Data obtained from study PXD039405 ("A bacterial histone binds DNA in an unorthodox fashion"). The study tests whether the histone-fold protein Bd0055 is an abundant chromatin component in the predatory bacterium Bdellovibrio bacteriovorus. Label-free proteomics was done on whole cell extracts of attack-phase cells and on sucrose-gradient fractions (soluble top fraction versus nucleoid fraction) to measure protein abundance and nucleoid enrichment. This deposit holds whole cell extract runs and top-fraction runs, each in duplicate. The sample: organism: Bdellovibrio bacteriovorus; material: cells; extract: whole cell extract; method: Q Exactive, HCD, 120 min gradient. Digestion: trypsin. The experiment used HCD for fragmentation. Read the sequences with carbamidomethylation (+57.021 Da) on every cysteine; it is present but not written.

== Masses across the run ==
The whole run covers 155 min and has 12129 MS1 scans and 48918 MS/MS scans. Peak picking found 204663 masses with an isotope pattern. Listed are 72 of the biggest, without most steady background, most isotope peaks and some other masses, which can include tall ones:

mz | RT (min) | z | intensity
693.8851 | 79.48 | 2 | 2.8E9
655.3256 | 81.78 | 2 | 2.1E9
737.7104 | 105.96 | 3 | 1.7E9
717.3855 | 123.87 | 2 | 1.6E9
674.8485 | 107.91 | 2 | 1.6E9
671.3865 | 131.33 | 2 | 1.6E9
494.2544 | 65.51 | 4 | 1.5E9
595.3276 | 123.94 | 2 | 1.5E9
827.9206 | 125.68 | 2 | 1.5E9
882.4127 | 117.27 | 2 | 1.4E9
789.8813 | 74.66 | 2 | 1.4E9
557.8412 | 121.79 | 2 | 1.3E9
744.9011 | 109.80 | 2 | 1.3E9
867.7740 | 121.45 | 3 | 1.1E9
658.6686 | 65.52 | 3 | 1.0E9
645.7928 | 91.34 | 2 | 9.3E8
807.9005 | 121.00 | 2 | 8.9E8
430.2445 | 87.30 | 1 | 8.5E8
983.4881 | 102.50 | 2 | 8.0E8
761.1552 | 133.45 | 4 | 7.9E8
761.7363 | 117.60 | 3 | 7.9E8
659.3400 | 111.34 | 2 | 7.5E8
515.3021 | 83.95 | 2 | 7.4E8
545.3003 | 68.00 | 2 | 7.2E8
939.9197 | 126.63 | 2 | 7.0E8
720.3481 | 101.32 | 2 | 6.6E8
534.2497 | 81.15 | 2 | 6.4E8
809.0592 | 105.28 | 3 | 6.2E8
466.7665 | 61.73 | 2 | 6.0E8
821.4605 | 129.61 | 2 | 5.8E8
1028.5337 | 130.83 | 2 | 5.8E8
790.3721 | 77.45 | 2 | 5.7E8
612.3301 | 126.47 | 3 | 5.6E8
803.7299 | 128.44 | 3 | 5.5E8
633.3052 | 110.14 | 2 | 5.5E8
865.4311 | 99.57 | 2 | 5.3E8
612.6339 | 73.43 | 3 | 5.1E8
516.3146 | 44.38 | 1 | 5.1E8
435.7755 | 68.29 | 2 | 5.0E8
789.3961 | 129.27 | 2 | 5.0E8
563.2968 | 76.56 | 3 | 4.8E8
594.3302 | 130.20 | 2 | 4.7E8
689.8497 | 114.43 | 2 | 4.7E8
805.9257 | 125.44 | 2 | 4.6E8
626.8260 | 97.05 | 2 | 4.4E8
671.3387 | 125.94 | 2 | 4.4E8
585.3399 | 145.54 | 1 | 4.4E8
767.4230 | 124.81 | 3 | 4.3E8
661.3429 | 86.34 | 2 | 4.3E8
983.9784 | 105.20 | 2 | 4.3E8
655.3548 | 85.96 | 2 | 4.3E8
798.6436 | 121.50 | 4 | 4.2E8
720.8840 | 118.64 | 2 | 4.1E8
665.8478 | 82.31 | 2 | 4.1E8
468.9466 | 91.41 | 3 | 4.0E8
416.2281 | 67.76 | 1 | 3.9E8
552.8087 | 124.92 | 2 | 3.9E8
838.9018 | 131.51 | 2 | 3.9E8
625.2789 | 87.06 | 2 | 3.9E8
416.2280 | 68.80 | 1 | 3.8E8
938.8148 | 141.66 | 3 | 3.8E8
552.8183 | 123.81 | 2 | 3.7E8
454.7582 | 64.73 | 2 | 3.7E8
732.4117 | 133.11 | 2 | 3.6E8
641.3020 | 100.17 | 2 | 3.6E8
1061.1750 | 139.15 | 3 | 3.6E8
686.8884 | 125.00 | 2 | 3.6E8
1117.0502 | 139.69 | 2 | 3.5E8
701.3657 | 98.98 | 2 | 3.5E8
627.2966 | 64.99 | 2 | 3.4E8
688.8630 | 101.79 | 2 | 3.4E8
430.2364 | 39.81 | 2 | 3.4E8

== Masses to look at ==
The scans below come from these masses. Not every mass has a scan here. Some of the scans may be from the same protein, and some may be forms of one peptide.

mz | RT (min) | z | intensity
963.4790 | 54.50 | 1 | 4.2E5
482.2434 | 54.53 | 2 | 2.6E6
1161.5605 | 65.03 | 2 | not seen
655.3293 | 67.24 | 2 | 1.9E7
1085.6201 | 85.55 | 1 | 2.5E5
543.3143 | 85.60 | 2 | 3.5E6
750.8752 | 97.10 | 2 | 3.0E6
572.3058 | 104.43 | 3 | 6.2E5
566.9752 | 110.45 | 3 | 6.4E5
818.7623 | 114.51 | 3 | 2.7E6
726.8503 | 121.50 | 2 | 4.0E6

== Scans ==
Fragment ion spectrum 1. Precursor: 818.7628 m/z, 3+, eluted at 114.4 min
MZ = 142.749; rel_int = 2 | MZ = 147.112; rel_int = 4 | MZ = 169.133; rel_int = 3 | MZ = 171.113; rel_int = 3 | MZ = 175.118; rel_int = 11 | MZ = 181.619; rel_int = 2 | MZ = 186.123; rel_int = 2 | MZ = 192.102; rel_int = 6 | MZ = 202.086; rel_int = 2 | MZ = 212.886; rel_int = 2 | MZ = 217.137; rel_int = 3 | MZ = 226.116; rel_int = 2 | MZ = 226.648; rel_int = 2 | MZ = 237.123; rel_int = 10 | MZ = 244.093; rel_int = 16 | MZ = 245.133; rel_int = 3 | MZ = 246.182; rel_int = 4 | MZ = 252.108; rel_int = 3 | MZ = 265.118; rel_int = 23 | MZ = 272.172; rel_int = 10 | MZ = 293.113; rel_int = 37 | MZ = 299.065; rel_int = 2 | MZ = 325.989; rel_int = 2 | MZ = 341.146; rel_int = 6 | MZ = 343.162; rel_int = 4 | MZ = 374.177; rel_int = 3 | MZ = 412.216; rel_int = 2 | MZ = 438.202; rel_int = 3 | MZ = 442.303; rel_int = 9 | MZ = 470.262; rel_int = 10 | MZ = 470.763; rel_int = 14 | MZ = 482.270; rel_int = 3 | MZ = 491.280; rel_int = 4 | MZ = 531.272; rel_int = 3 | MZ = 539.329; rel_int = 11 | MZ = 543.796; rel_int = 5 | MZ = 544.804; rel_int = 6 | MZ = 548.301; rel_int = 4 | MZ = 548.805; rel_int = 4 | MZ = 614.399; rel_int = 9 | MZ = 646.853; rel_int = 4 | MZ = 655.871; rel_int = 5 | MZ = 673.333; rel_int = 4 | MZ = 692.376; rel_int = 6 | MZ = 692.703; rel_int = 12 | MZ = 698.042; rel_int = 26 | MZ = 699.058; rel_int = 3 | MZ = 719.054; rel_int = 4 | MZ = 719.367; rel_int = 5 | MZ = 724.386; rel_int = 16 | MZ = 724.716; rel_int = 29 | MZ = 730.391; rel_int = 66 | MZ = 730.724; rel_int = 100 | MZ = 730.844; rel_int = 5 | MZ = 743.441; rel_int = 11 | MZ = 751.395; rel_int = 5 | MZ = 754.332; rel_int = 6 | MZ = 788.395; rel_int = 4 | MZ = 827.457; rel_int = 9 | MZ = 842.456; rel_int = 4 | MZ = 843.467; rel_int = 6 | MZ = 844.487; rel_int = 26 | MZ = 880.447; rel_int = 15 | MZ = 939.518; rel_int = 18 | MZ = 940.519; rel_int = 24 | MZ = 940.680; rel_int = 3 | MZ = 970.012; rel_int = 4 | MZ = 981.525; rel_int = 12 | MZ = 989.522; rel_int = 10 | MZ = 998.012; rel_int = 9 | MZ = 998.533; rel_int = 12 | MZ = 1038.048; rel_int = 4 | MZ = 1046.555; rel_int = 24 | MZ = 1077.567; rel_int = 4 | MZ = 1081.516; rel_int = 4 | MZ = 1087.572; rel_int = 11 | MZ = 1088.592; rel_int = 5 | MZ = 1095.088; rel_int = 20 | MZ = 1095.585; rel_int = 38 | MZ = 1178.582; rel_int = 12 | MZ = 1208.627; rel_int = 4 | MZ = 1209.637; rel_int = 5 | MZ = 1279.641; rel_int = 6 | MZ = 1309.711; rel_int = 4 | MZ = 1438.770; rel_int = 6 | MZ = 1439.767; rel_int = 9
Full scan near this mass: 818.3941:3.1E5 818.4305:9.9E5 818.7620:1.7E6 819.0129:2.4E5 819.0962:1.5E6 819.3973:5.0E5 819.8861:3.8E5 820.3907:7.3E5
Proposed sequence: YTPPGGEVTIETINHTENVIIR as its M+1 isotope
Chance of being right: 99%
Marked peaks:
| m/z | ion |
|---|---|
| 175.118 | y1 |
| 237.123 | a2 |
| 244.093 | GGE internal |
| 265.118 | b2 |
| 341.146 | PGGE internal |
| 343.162 | ENV internal |
| 438.202 | PPGGE internal |
| 482.270 | y8-H2O^2 |
| 491.280 | y8^2 |
| 548.301 | y9^2 |
| 548.805 | y9^2 isotope |
| 614.399 | y5 |
| 646.853 | y11-NH3^2 |
| 698.042 | y19^3 |
| 730.391 | y20^3 |
| 730.724 | y20^3 isotope |
| 743.441 | y6 |
| 827.457 | y7-NH3 |
| 844.487 | y7 |
| 989.522 | y18-NH3^2 |
| 998.012 | y18^2 |
| 1038.048 | y19-NH3^2 |
| 1046.555 | y19^2 |
| 1077.567 | y9-H2O |
| 1095.088 | y20^2 |
| 1095.585 | y9 |
| 1309.711 | y11 |
| 1438.770 | y12 |
| 1439.767 | y12 isotope |

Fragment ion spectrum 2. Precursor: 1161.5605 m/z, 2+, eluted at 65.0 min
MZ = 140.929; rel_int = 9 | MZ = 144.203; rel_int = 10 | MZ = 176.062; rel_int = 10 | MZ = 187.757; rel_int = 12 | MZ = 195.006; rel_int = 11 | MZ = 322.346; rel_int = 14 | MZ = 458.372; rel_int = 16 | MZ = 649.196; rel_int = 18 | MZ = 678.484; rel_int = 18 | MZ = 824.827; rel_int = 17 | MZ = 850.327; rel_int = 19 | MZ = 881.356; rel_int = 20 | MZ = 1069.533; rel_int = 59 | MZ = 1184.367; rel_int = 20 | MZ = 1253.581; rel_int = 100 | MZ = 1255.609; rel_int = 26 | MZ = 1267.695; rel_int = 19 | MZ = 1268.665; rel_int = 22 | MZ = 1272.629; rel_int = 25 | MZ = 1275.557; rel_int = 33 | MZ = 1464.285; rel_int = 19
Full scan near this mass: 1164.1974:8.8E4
Proposed sequence: unidentified

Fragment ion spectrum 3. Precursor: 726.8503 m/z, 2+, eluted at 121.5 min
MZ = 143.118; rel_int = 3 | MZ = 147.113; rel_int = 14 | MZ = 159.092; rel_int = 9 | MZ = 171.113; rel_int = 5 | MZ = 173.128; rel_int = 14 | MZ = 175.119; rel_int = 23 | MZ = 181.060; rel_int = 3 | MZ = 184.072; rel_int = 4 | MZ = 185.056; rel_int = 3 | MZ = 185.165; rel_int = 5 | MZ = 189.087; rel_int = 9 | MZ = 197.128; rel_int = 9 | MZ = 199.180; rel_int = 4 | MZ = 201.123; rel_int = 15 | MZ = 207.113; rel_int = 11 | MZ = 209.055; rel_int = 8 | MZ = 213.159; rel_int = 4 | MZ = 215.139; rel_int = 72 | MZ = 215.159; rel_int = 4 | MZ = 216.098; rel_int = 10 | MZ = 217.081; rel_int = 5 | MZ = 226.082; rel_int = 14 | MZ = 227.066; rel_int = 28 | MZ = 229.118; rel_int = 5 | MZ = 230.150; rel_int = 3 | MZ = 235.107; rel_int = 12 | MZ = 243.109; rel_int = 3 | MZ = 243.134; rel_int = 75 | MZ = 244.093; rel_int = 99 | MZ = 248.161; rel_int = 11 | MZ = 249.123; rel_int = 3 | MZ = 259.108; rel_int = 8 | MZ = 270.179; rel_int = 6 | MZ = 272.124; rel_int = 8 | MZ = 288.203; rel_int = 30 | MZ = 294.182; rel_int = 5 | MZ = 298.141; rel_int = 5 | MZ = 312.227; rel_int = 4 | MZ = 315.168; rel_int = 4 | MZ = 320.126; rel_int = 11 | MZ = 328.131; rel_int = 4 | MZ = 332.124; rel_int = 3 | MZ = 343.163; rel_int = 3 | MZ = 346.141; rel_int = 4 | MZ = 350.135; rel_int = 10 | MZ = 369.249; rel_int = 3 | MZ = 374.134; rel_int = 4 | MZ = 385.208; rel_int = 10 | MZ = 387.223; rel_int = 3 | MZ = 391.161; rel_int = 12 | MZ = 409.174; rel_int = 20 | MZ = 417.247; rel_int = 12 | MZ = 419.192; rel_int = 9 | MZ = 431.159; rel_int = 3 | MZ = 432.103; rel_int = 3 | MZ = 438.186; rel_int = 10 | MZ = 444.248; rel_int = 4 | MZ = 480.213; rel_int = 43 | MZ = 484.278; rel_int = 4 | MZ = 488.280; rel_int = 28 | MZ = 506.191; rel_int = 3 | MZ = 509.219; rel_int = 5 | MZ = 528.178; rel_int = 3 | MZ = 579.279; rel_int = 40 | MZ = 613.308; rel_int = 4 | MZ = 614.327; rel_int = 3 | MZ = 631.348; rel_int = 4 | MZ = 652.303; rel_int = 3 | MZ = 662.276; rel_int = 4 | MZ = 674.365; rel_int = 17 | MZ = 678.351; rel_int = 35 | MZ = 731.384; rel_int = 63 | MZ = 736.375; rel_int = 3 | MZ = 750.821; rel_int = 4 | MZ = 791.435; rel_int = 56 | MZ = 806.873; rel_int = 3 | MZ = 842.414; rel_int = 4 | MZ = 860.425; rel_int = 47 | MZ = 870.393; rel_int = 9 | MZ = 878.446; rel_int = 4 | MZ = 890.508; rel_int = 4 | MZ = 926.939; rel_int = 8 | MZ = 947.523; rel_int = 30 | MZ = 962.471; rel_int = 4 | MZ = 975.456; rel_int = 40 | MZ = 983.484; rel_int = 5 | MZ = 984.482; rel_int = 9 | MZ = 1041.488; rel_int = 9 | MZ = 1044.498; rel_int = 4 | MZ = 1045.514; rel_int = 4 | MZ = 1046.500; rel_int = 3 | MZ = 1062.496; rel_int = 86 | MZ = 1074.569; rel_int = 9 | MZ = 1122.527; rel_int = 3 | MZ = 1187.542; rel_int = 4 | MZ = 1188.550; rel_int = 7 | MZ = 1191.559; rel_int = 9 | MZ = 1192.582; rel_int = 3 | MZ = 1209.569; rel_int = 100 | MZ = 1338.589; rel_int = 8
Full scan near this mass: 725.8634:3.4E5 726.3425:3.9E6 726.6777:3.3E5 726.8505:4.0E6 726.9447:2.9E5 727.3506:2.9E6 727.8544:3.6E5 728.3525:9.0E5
Proposed sequence: LEFSDEGWAEIR as its M+1 isotope
Chance of being right: 90%
Marked peaks:
| m/z | ion |
|---|---|
| 159.092 | Imm-W |
| 175.119 | y1 |
| 207.113 | FS-CO internal |
| 215.139 | a2 |
| 235.107 | FS internal |
| 243.134 | b2 |
| 288.203 | y2 |
| 332.124 | FSD-H2O internal |
| 350.135 | FSD internal |
| 417.247 | y3 |
| 488.280 | y4 |
| 674.365 | y5 |
| 731.384 | y6 |
| 842.414 | y7-H2O |
| 860.425 | y7 |
| 975.456 | y8 |
| 1062.496 | y9 |
| 1191.559 | y10-H2O |
| 1209.569 | y10 |
| 1338.589 | y11 |

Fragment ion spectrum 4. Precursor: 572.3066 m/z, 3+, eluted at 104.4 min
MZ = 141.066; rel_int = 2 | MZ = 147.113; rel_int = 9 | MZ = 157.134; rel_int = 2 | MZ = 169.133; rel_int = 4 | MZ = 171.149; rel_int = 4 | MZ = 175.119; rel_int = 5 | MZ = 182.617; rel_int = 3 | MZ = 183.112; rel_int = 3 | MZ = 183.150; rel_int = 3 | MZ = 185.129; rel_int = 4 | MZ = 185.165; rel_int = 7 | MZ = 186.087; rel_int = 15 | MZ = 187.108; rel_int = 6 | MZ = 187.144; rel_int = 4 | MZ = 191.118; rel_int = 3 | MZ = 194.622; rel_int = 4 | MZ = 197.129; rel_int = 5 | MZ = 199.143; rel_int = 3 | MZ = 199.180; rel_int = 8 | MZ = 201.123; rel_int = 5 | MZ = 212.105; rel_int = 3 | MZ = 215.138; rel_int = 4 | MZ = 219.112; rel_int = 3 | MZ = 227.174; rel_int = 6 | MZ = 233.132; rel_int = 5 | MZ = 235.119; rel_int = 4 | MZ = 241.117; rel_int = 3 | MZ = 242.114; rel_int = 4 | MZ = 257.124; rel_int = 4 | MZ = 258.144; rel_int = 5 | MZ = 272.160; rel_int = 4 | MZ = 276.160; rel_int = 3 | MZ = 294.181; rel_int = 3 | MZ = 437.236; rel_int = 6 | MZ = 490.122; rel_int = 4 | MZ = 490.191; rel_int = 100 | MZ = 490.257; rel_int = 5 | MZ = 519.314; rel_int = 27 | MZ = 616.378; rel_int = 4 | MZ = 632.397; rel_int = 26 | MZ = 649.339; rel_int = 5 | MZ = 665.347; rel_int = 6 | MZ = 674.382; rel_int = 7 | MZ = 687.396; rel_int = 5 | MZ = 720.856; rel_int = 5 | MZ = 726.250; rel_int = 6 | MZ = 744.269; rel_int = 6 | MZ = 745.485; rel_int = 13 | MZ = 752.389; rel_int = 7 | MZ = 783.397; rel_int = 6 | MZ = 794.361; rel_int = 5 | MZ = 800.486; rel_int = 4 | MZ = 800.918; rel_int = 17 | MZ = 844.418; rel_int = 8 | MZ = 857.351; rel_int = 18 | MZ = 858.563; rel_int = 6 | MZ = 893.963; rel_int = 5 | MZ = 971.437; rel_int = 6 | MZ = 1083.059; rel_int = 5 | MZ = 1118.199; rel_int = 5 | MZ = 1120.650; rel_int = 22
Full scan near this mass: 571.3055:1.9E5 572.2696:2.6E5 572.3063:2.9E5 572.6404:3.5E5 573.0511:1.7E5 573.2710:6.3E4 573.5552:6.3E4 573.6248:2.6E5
Proposed sequence: EM(ox)HGGDTIIILGTTLK
Chance of being right: 90%
Marked peaks:
| m/z | ion |
|---|---|
| 147.113 | y1 |
| 272.160 | LGT internal |
| 519.314 | y5 |
| 632.397 | y6 |
| 726.250 | b7-H2O |
| 744.269 | b7 |
| 745.485 | y7 |
| 857.351 | b8 |
| 858.563 | y8 |

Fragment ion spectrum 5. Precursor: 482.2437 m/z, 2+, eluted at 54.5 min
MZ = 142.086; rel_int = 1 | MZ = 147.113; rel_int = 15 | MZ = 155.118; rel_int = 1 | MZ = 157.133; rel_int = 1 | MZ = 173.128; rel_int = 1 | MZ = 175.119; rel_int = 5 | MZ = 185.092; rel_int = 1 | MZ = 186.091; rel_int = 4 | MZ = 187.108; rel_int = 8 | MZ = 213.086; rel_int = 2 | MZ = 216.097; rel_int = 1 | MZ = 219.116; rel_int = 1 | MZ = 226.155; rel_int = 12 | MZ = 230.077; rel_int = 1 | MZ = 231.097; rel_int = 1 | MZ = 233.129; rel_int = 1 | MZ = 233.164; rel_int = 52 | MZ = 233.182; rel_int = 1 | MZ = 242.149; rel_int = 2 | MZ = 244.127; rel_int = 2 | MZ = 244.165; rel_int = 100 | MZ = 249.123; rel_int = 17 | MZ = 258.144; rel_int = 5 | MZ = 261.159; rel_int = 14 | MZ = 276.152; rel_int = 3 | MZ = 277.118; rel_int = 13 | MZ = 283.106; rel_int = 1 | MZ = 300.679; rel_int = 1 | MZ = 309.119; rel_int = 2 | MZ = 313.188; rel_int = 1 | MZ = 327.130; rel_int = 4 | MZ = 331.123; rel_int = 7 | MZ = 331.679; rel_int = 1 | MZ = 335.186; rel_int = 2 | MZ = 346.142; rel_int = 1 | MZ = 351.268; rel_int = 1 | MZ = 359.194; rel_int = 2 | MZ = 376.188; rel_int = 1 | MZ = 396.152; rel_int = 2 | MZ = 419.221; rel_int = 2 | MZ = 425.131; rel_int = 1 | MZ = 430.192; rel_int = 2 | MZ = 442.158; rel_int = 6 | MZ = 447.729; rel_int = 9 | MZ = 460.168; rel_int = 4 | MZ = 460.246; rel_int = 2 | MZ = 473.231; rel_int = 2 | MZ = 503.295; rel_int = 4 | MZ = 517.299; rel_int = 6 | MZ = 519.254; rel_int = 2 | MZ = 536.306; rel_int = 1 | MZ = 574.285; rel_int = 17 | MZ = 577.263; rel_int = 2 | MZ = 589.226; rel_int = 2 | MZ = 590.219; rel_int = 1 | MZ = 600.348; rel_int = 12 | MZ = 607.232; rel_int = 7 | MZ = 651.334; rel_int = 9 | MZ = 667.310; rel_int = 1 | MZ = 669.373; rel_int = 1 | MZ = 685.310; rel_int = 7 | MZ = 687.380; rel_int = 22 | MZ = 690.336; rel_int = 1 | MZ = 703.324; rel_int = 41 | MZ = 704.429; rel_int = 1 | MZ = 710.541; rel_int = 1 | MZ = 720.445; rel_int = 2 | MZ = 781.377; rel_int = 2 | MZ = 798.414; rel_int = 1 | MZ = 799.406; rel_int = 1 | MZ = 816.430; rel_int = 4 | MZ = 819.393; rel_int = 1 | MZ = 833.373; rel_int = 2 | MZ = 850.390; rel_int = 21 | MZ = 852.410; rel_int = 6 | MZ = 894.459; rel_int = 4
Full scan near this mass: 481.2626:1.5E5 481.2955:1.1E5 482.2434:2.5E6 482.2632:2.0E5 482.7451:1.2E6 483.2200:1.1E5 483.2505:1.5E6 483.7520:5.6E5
Proposed sequence: LFETNDPK
Chance of being right: 99%
Marked peaks:
| m/z | ion |
|---|---|
| 147.113 | y1 |
| 185.092 | DP-CO internal |
| 213.086 | DP internal |
| 216.097 | TN internal |
| 226.155 | y2-H2O |
| 230.077 | ND internal |
| 231.097 | ET internal |
| 233.164 | a2 |
| 244.165 | y2 |
| 249.123 | FE-CO internal |
| 261.159 | b2 |
| 277.118 | FE internal |
| 327.130 | NDP internal |
| 331.123 | TND internal |
| 359.194 | y3 |
| 460.168 | ETND internal |
| 473.231 | y4 |
| 574.285 | y5 |
| 685.310 | y6-H2O |
| 703.324 | y6 |
| 833.373 | y7-NH3 |
| 850.390 | y7 |

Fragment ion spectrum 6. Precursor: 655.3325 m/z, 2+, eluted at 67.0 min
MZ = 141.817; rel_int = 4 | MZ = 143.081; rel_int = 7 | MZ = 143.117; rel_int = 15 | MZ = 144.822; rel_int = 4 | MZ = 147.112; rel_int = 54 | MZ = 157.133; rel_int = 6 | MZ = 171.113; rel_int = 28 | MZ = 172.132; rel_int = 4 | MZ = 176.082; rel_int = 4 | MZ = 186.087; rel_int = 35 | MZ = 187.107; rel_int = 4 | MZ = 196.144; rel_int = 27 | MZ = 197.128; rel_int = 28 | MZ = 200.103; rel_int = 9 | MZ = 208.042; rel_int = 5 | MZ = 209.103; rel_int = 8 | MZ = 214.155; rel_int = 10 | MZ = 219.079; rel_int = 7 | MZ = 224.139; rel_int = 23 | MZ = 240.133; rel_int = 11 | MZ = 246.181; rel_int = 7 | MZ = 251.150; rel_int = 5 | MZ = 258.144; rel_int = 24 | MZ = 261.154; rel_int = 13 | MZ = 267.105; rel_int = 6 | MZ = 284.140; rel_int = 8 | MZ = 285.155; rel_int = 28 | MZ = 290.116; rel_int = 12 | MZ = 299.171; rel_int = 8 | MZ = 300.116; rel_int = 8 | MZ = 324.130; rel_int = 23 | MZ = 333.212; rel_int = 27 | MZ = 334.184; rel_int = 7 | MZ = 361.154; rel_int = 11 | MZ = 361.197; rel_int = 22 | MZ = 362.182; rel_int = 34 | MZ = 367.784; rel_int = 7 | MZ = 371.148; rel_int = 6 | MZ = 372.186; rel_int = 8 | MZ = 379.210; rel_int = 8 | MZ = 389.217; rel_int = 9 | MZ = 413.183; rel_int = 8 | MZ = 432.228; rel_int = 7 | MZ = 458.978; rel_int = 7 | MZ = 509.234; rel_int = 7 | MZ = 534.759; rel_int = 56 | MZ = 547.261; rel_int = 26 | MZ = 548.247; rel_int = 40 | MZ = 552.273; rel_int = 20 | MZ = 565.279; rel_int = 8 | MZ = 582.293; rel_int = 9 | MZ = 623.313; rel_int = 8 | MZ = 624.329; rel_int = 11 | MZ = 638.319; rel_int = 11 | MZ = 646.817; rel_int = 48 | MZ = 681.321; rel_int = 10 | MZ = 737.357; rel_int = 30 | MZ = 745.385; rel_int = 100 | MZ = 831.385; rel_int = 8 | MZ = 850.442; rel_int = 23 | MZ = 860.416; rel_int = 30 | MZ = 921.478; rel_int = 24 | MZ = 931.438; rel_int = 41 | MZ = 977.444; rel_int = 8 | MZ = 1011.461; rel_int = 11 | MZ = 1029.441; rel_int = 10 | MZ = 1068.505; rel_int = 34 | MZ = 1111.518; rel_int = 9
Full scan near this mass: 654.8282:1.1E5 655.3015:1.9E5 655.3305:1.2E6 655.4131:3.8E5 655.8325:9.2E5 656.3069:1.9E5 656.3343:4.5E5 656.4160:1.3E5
Proposed sequence: VASMAINAYQNK
Chance of being right: 80%
Alternative assignments: VAAM(ox)AINAYQNK 5%
Marked peaks for the first candidate:
| m/z | ion |
|---|---|
| 143.117 | a2 |
| 147.112 | y1 |
| 171.113 | b2 |
| 240.133 | b3-H2O |
| 258.144 | b3 |
| 261.154 | y2 |
| 290.116 | ASM internal |
| 299.171 | AIN internal |
| 361.154 | ASMA internal |
| 372.186 | y3-NH3 |
| 389.217 | y3 |
| 552.273 | y4 |
| 623.313 | y5 |
| 646.817 | prec-NH3^2 |
| 737.357 | y6 |
| 850.442 | y7 |
| 921.478 | y8 |
Probably co-isolated: QLHADPWESVK/2 at m/z 655.33, with y2 246.181, y3 333.212, b3 379.210, y6 745.385, y7 860.416, b8 977.444, y9 1068.505

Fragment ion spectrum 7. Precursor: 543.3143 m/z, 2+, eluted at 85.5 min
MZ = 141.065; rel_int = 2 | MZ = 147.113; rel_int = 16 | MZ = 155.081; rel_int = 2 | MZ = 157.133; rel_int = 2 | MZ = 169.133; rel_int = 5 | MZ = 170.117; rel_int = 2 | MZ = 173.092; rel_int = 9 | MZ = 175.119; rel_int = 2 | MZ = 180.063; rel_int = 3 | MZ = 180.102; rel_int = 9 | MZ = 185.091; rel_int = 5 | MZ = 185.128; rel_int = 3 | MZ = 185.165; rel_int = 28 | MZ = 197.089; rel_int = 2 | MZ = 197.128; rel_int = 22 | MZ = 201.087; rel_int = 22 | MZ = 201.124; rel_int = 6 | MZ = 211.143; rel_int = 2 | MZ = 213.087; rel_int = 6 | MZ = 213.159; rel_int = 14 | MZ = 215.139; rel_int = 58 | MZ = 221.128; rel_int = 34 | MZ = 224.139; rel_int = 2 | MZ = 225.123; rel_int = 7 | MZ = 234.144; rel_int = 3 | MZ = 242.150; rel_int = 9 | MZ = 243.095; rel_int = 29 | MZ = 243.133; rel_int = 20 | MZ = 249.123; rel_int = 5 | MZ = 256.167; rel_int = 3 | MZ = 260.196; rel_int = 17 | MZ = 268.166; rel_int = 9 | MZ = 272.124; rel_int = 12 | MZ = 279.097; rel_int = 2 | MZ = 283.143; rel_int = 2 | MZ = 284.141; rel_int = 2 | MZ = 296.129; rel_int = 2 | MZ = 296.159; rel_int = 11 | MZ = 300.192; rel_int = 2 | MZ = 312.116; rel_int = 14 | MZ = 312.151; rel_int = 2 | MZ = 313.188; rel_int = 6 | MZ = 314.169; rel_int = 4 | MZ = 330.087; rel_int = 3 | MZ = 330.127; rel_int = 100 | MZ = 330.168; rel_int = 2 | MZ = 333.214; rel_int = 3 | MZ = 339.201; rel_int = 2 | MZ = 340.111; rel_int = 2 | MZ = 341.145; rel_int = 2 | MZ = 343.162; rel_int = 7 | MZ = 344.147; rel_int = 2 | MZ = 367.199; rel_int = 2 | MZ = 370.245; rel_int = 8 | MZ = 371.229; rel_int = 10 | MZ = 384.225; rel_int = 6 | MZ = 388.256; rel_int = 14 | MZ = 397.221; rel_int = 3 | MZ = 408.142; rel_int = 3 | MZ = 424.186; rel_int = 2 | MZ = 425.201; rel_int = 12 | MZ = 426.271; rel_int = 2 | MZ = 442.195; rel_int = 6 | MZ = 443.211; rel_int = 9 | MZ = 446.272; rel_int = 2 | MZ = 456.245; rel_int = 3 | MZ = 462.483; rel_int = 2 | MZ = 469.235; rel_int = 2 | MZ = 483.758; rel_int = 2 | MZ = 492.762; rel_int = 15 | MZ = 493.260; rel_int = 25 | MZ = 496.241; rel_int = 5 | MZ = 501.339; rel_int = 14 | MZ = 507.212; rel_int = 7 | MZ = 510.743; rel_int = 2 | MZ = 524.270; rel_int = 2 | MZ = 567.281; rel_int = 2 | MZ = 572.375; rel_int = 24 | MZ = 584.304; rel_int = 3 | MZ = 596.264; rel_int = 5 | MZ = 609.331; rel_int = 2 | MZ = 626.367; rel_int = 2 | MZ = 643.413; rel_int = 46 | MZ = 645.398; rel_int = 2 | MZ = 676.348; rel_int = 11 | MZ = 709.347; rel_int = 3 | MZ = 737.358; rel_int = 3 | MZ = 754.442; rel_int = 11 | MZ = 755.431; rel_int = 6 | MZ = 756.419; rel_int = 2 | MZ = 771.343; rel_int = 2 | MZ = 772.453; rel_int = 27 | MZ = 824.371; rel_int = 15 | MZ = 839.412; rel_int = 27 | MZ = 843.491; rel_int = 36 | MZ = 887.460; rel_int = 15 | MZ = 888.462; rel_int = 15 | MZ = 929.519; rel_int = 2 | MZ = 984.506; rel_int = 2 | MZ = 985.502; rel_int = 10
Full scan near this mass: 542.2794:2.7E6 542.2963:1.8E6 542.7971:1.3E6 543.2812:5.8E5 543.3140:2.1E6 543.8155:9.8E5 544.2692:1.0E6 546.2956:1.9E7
Proposed sequence: ELAEAAIQLK
Chance of being right: 99%
Marked peaks:
| m/z | ion |
|---|---|
| 147.113 | y1 |
| 215.139 | a2 |
| 225.123 | b2-H2O |
| 243.133 | b2 |
| 256.167 | AAI internal |
| 260.196 | y2 |
| 272.124 | AEA internal |
| 296.159 | b3-H2O |
| 313.188 | AIQ internal |
| 314.169 | b3 |
| 343.162 | AEAA internal |
| 370.245 | y3-H2O |
| 371.229 | y3-NH3 |
| 384.225 | AAIQ internal |
| 388.256 | y3 |
| 425.201 | b4-H2O |
| 426.271 | AIQL internal |
| 443.211 | b4 |
| 496.241 | b5-H2O |
| 501.339 | y4 |
| 567.281 | b6-H2O |
| 572.375 | y5 |
| 643.413 | y6 |
| 754.442 | y7-H2O |
| 755.431 | y7-NH3 |
| 772.453 | y7 |
| 843.491 | y8 |

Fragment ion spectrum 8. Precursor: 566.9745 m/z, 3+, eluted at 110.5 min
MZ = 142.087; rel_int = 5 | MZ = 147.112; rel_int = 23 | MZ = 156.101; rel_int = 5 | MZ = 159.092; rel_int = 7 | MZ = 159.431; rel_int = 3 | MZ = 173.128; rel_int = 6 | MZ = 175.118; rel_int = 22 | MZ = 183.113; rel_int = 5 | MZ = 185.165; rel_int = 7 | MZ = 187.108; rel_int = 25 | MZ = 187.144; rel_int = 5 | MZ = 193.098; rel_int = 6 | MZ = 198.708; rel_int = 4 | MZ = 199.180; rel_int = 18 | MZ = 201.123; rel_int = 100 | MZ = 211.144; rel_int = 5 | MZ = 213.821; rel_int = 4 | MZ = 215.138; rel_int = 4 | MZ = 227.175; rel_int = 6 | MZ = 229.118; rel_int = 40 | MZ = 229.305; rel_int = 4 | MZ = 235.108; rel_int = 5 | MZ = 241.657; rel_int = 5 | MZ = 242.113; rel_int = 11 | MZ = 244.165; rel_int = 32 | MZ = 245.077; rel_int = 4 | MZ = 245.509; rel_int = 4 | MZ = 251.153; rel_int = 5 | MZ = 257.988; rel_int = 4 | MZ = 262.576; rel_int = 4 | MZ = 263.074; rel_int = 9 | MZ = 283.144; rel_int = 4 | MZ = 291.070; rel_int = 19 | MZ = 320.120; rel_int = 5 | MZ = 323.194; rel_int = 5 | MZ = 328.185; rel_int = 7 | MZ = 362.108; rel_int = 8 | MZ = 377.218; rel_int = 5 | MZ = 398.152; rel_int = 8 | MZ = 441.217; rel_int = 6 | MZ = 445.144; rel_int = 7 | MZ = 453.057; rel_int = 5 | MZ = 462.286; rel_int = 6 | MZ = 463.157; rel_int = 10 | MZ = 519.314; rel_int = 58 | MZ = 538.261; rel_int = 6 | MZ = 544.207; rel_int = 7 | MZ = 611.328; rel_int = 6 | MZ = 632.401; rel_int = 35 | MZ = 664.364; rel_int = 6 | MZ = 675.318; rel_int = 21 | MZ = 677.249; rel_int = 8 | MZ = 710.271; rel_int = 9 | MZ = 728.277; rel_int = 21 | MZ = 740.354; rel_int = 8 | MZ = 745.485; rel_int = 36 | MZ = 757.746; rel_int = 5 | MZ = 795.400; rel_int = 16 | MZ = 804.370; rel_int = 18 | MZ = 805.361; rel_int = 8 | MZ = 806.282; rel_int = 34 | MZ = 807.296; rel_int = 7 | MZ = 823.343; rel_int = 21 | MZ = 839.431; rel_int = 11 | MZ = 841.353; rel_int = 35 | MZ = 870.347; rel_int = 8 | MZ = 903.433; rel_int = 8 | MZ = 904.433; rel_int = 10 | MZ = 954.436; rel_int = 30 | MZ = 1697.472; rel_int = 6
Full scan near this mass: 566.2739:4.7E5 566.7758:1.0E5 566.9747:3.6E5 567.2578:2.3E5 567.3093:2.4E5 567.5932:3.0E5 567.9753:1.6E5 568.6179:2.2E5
Relative to scan 4, the neutral mass is about 16.00 Da lighter. Recurring here: that scan's y1, y5, y6 and y7. Moved by the same mass: scan 4's b7 to 728.277, b8 to 841.353.
Proposed sequence: EMHGGDTIIILGTTLK
Chance of being right: 99%
Marked peaks:
| m/z | ion |
|---|---|
| 147.112 | y1 |
| 251.153 | y5-H2O^2 |
| 398.152 | b3 |
| 462.286 | y4 |
| 519.314 | y5 |
| 632.401 | y6 |
| 728.277 | b7 |
| 745.485 | y7 |
| 823.343 | b8-H2O |
| 841.353 | b8 |
| 954.436 | b9 |

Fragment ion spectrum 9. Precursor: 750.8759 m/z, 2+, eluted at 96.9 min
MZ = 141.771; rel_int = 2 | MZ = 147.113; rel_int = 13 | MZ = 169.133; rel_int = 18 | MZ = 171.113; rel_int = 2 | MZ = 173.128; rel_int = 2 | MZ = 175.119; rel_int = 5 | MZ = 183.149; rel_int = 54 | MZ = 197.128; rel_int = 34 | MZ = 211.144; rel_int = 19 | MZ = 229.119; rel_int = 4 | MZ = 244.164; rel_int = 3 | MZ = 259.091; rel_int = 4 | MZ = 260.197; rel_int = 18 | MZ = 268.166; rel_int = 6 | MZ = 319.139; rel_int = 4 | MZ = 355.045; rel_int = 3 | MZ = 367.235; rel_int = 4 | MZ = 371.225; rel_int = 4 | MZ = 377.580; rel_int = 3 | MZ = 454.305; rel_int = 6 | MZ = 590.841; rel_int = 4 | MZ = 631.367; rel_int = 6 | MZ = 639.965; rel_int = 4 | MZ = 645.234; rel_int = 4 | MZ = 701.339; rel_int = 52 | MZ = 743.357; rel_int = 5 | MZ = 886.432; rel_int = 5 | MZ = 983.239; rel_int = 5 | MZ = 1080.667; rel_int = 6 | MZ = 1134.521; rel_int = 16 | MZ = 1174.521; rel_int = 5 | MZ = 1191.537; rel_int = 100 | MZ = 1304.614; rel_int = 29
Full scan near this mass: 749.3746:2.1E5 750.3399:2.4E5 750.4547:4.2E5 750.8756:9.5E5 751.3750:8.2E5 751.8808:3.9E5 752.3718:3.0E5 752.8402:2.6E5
Proposed sequence: VPIGGSDDELEELK
Chance of being right: 99%
Marked peaks:
| m/z | ion |
|---|---|
| 147.113 | y1 |
| 169.133 | a2 |
| 171.113 | IG internal |
| 183.149 | PI-CO internal |
| 197.128 | b2 |
| 211.144 | PI internal |
| 259.091 | EE internal |
| 260.197 | y2 |
| 268.166 | PIG internal |
| 367.235 | b4 |
| 371.225 | y3-H2O |
| 631.367 | y5 |
| 701.339 | y13^2 |
| 1134.521 | y10 |
| 1174.521 | y11-NH3 |
| 1191.537 | y11 |
| 1304.614 | y12 |

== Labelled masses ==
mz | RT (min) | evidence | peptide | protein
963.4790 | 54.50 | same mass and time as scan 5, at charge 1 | LFETNDPK | Na/Pi-cotransporter family protein (Q6ML05)
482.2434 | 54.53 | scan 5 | LFETNDPK | Na/Pi-cotransporter family protein (Q6ML05)
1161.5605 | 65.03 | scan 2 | no label | -
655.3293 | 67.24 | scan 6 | VASMAINAYQNK (uncertain) | -
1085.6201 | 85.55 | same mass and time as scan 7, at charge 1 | ELAEAAIQLK | Na/Pi-cotransporter family protein (Q6ML05)
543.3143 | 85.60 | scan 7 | ELAEAAIQLK | Na/Pi-cotransporter family protein (Q6ML05)
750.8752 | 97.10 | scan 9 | VPIGGSDDELEELK | ragB
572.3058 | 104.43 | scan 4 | EM(ox)HGGDTIIILGTTLK | ragB
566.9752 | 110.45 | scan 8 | EMHGGDTIIILGTTLK | ragB
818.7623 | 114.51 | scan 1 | YTPPGGEVTIETINHTENVIIR as its M+1 isotope | ragB
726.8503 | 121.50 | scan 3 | LEFSDEGWAEIR as its M+1 isotope | Na/Pi-cotransporter family protein (Q6ML05)

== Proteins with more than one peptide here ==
- Scans 1, 4, 8 and 9: 3 peptides of histidine kinase (ragB, Q6MHZ1). These scans cover residues 133-148, 218-231 and 377-398 of its 470 residues.
- Scans 3, 5 and 7: 3 peptides of Na/Pi-cotransporter family protein (Bd2221, Q6ML05). These scans cover residues 359-366, 437-448 and 469-478 of its 535 residues.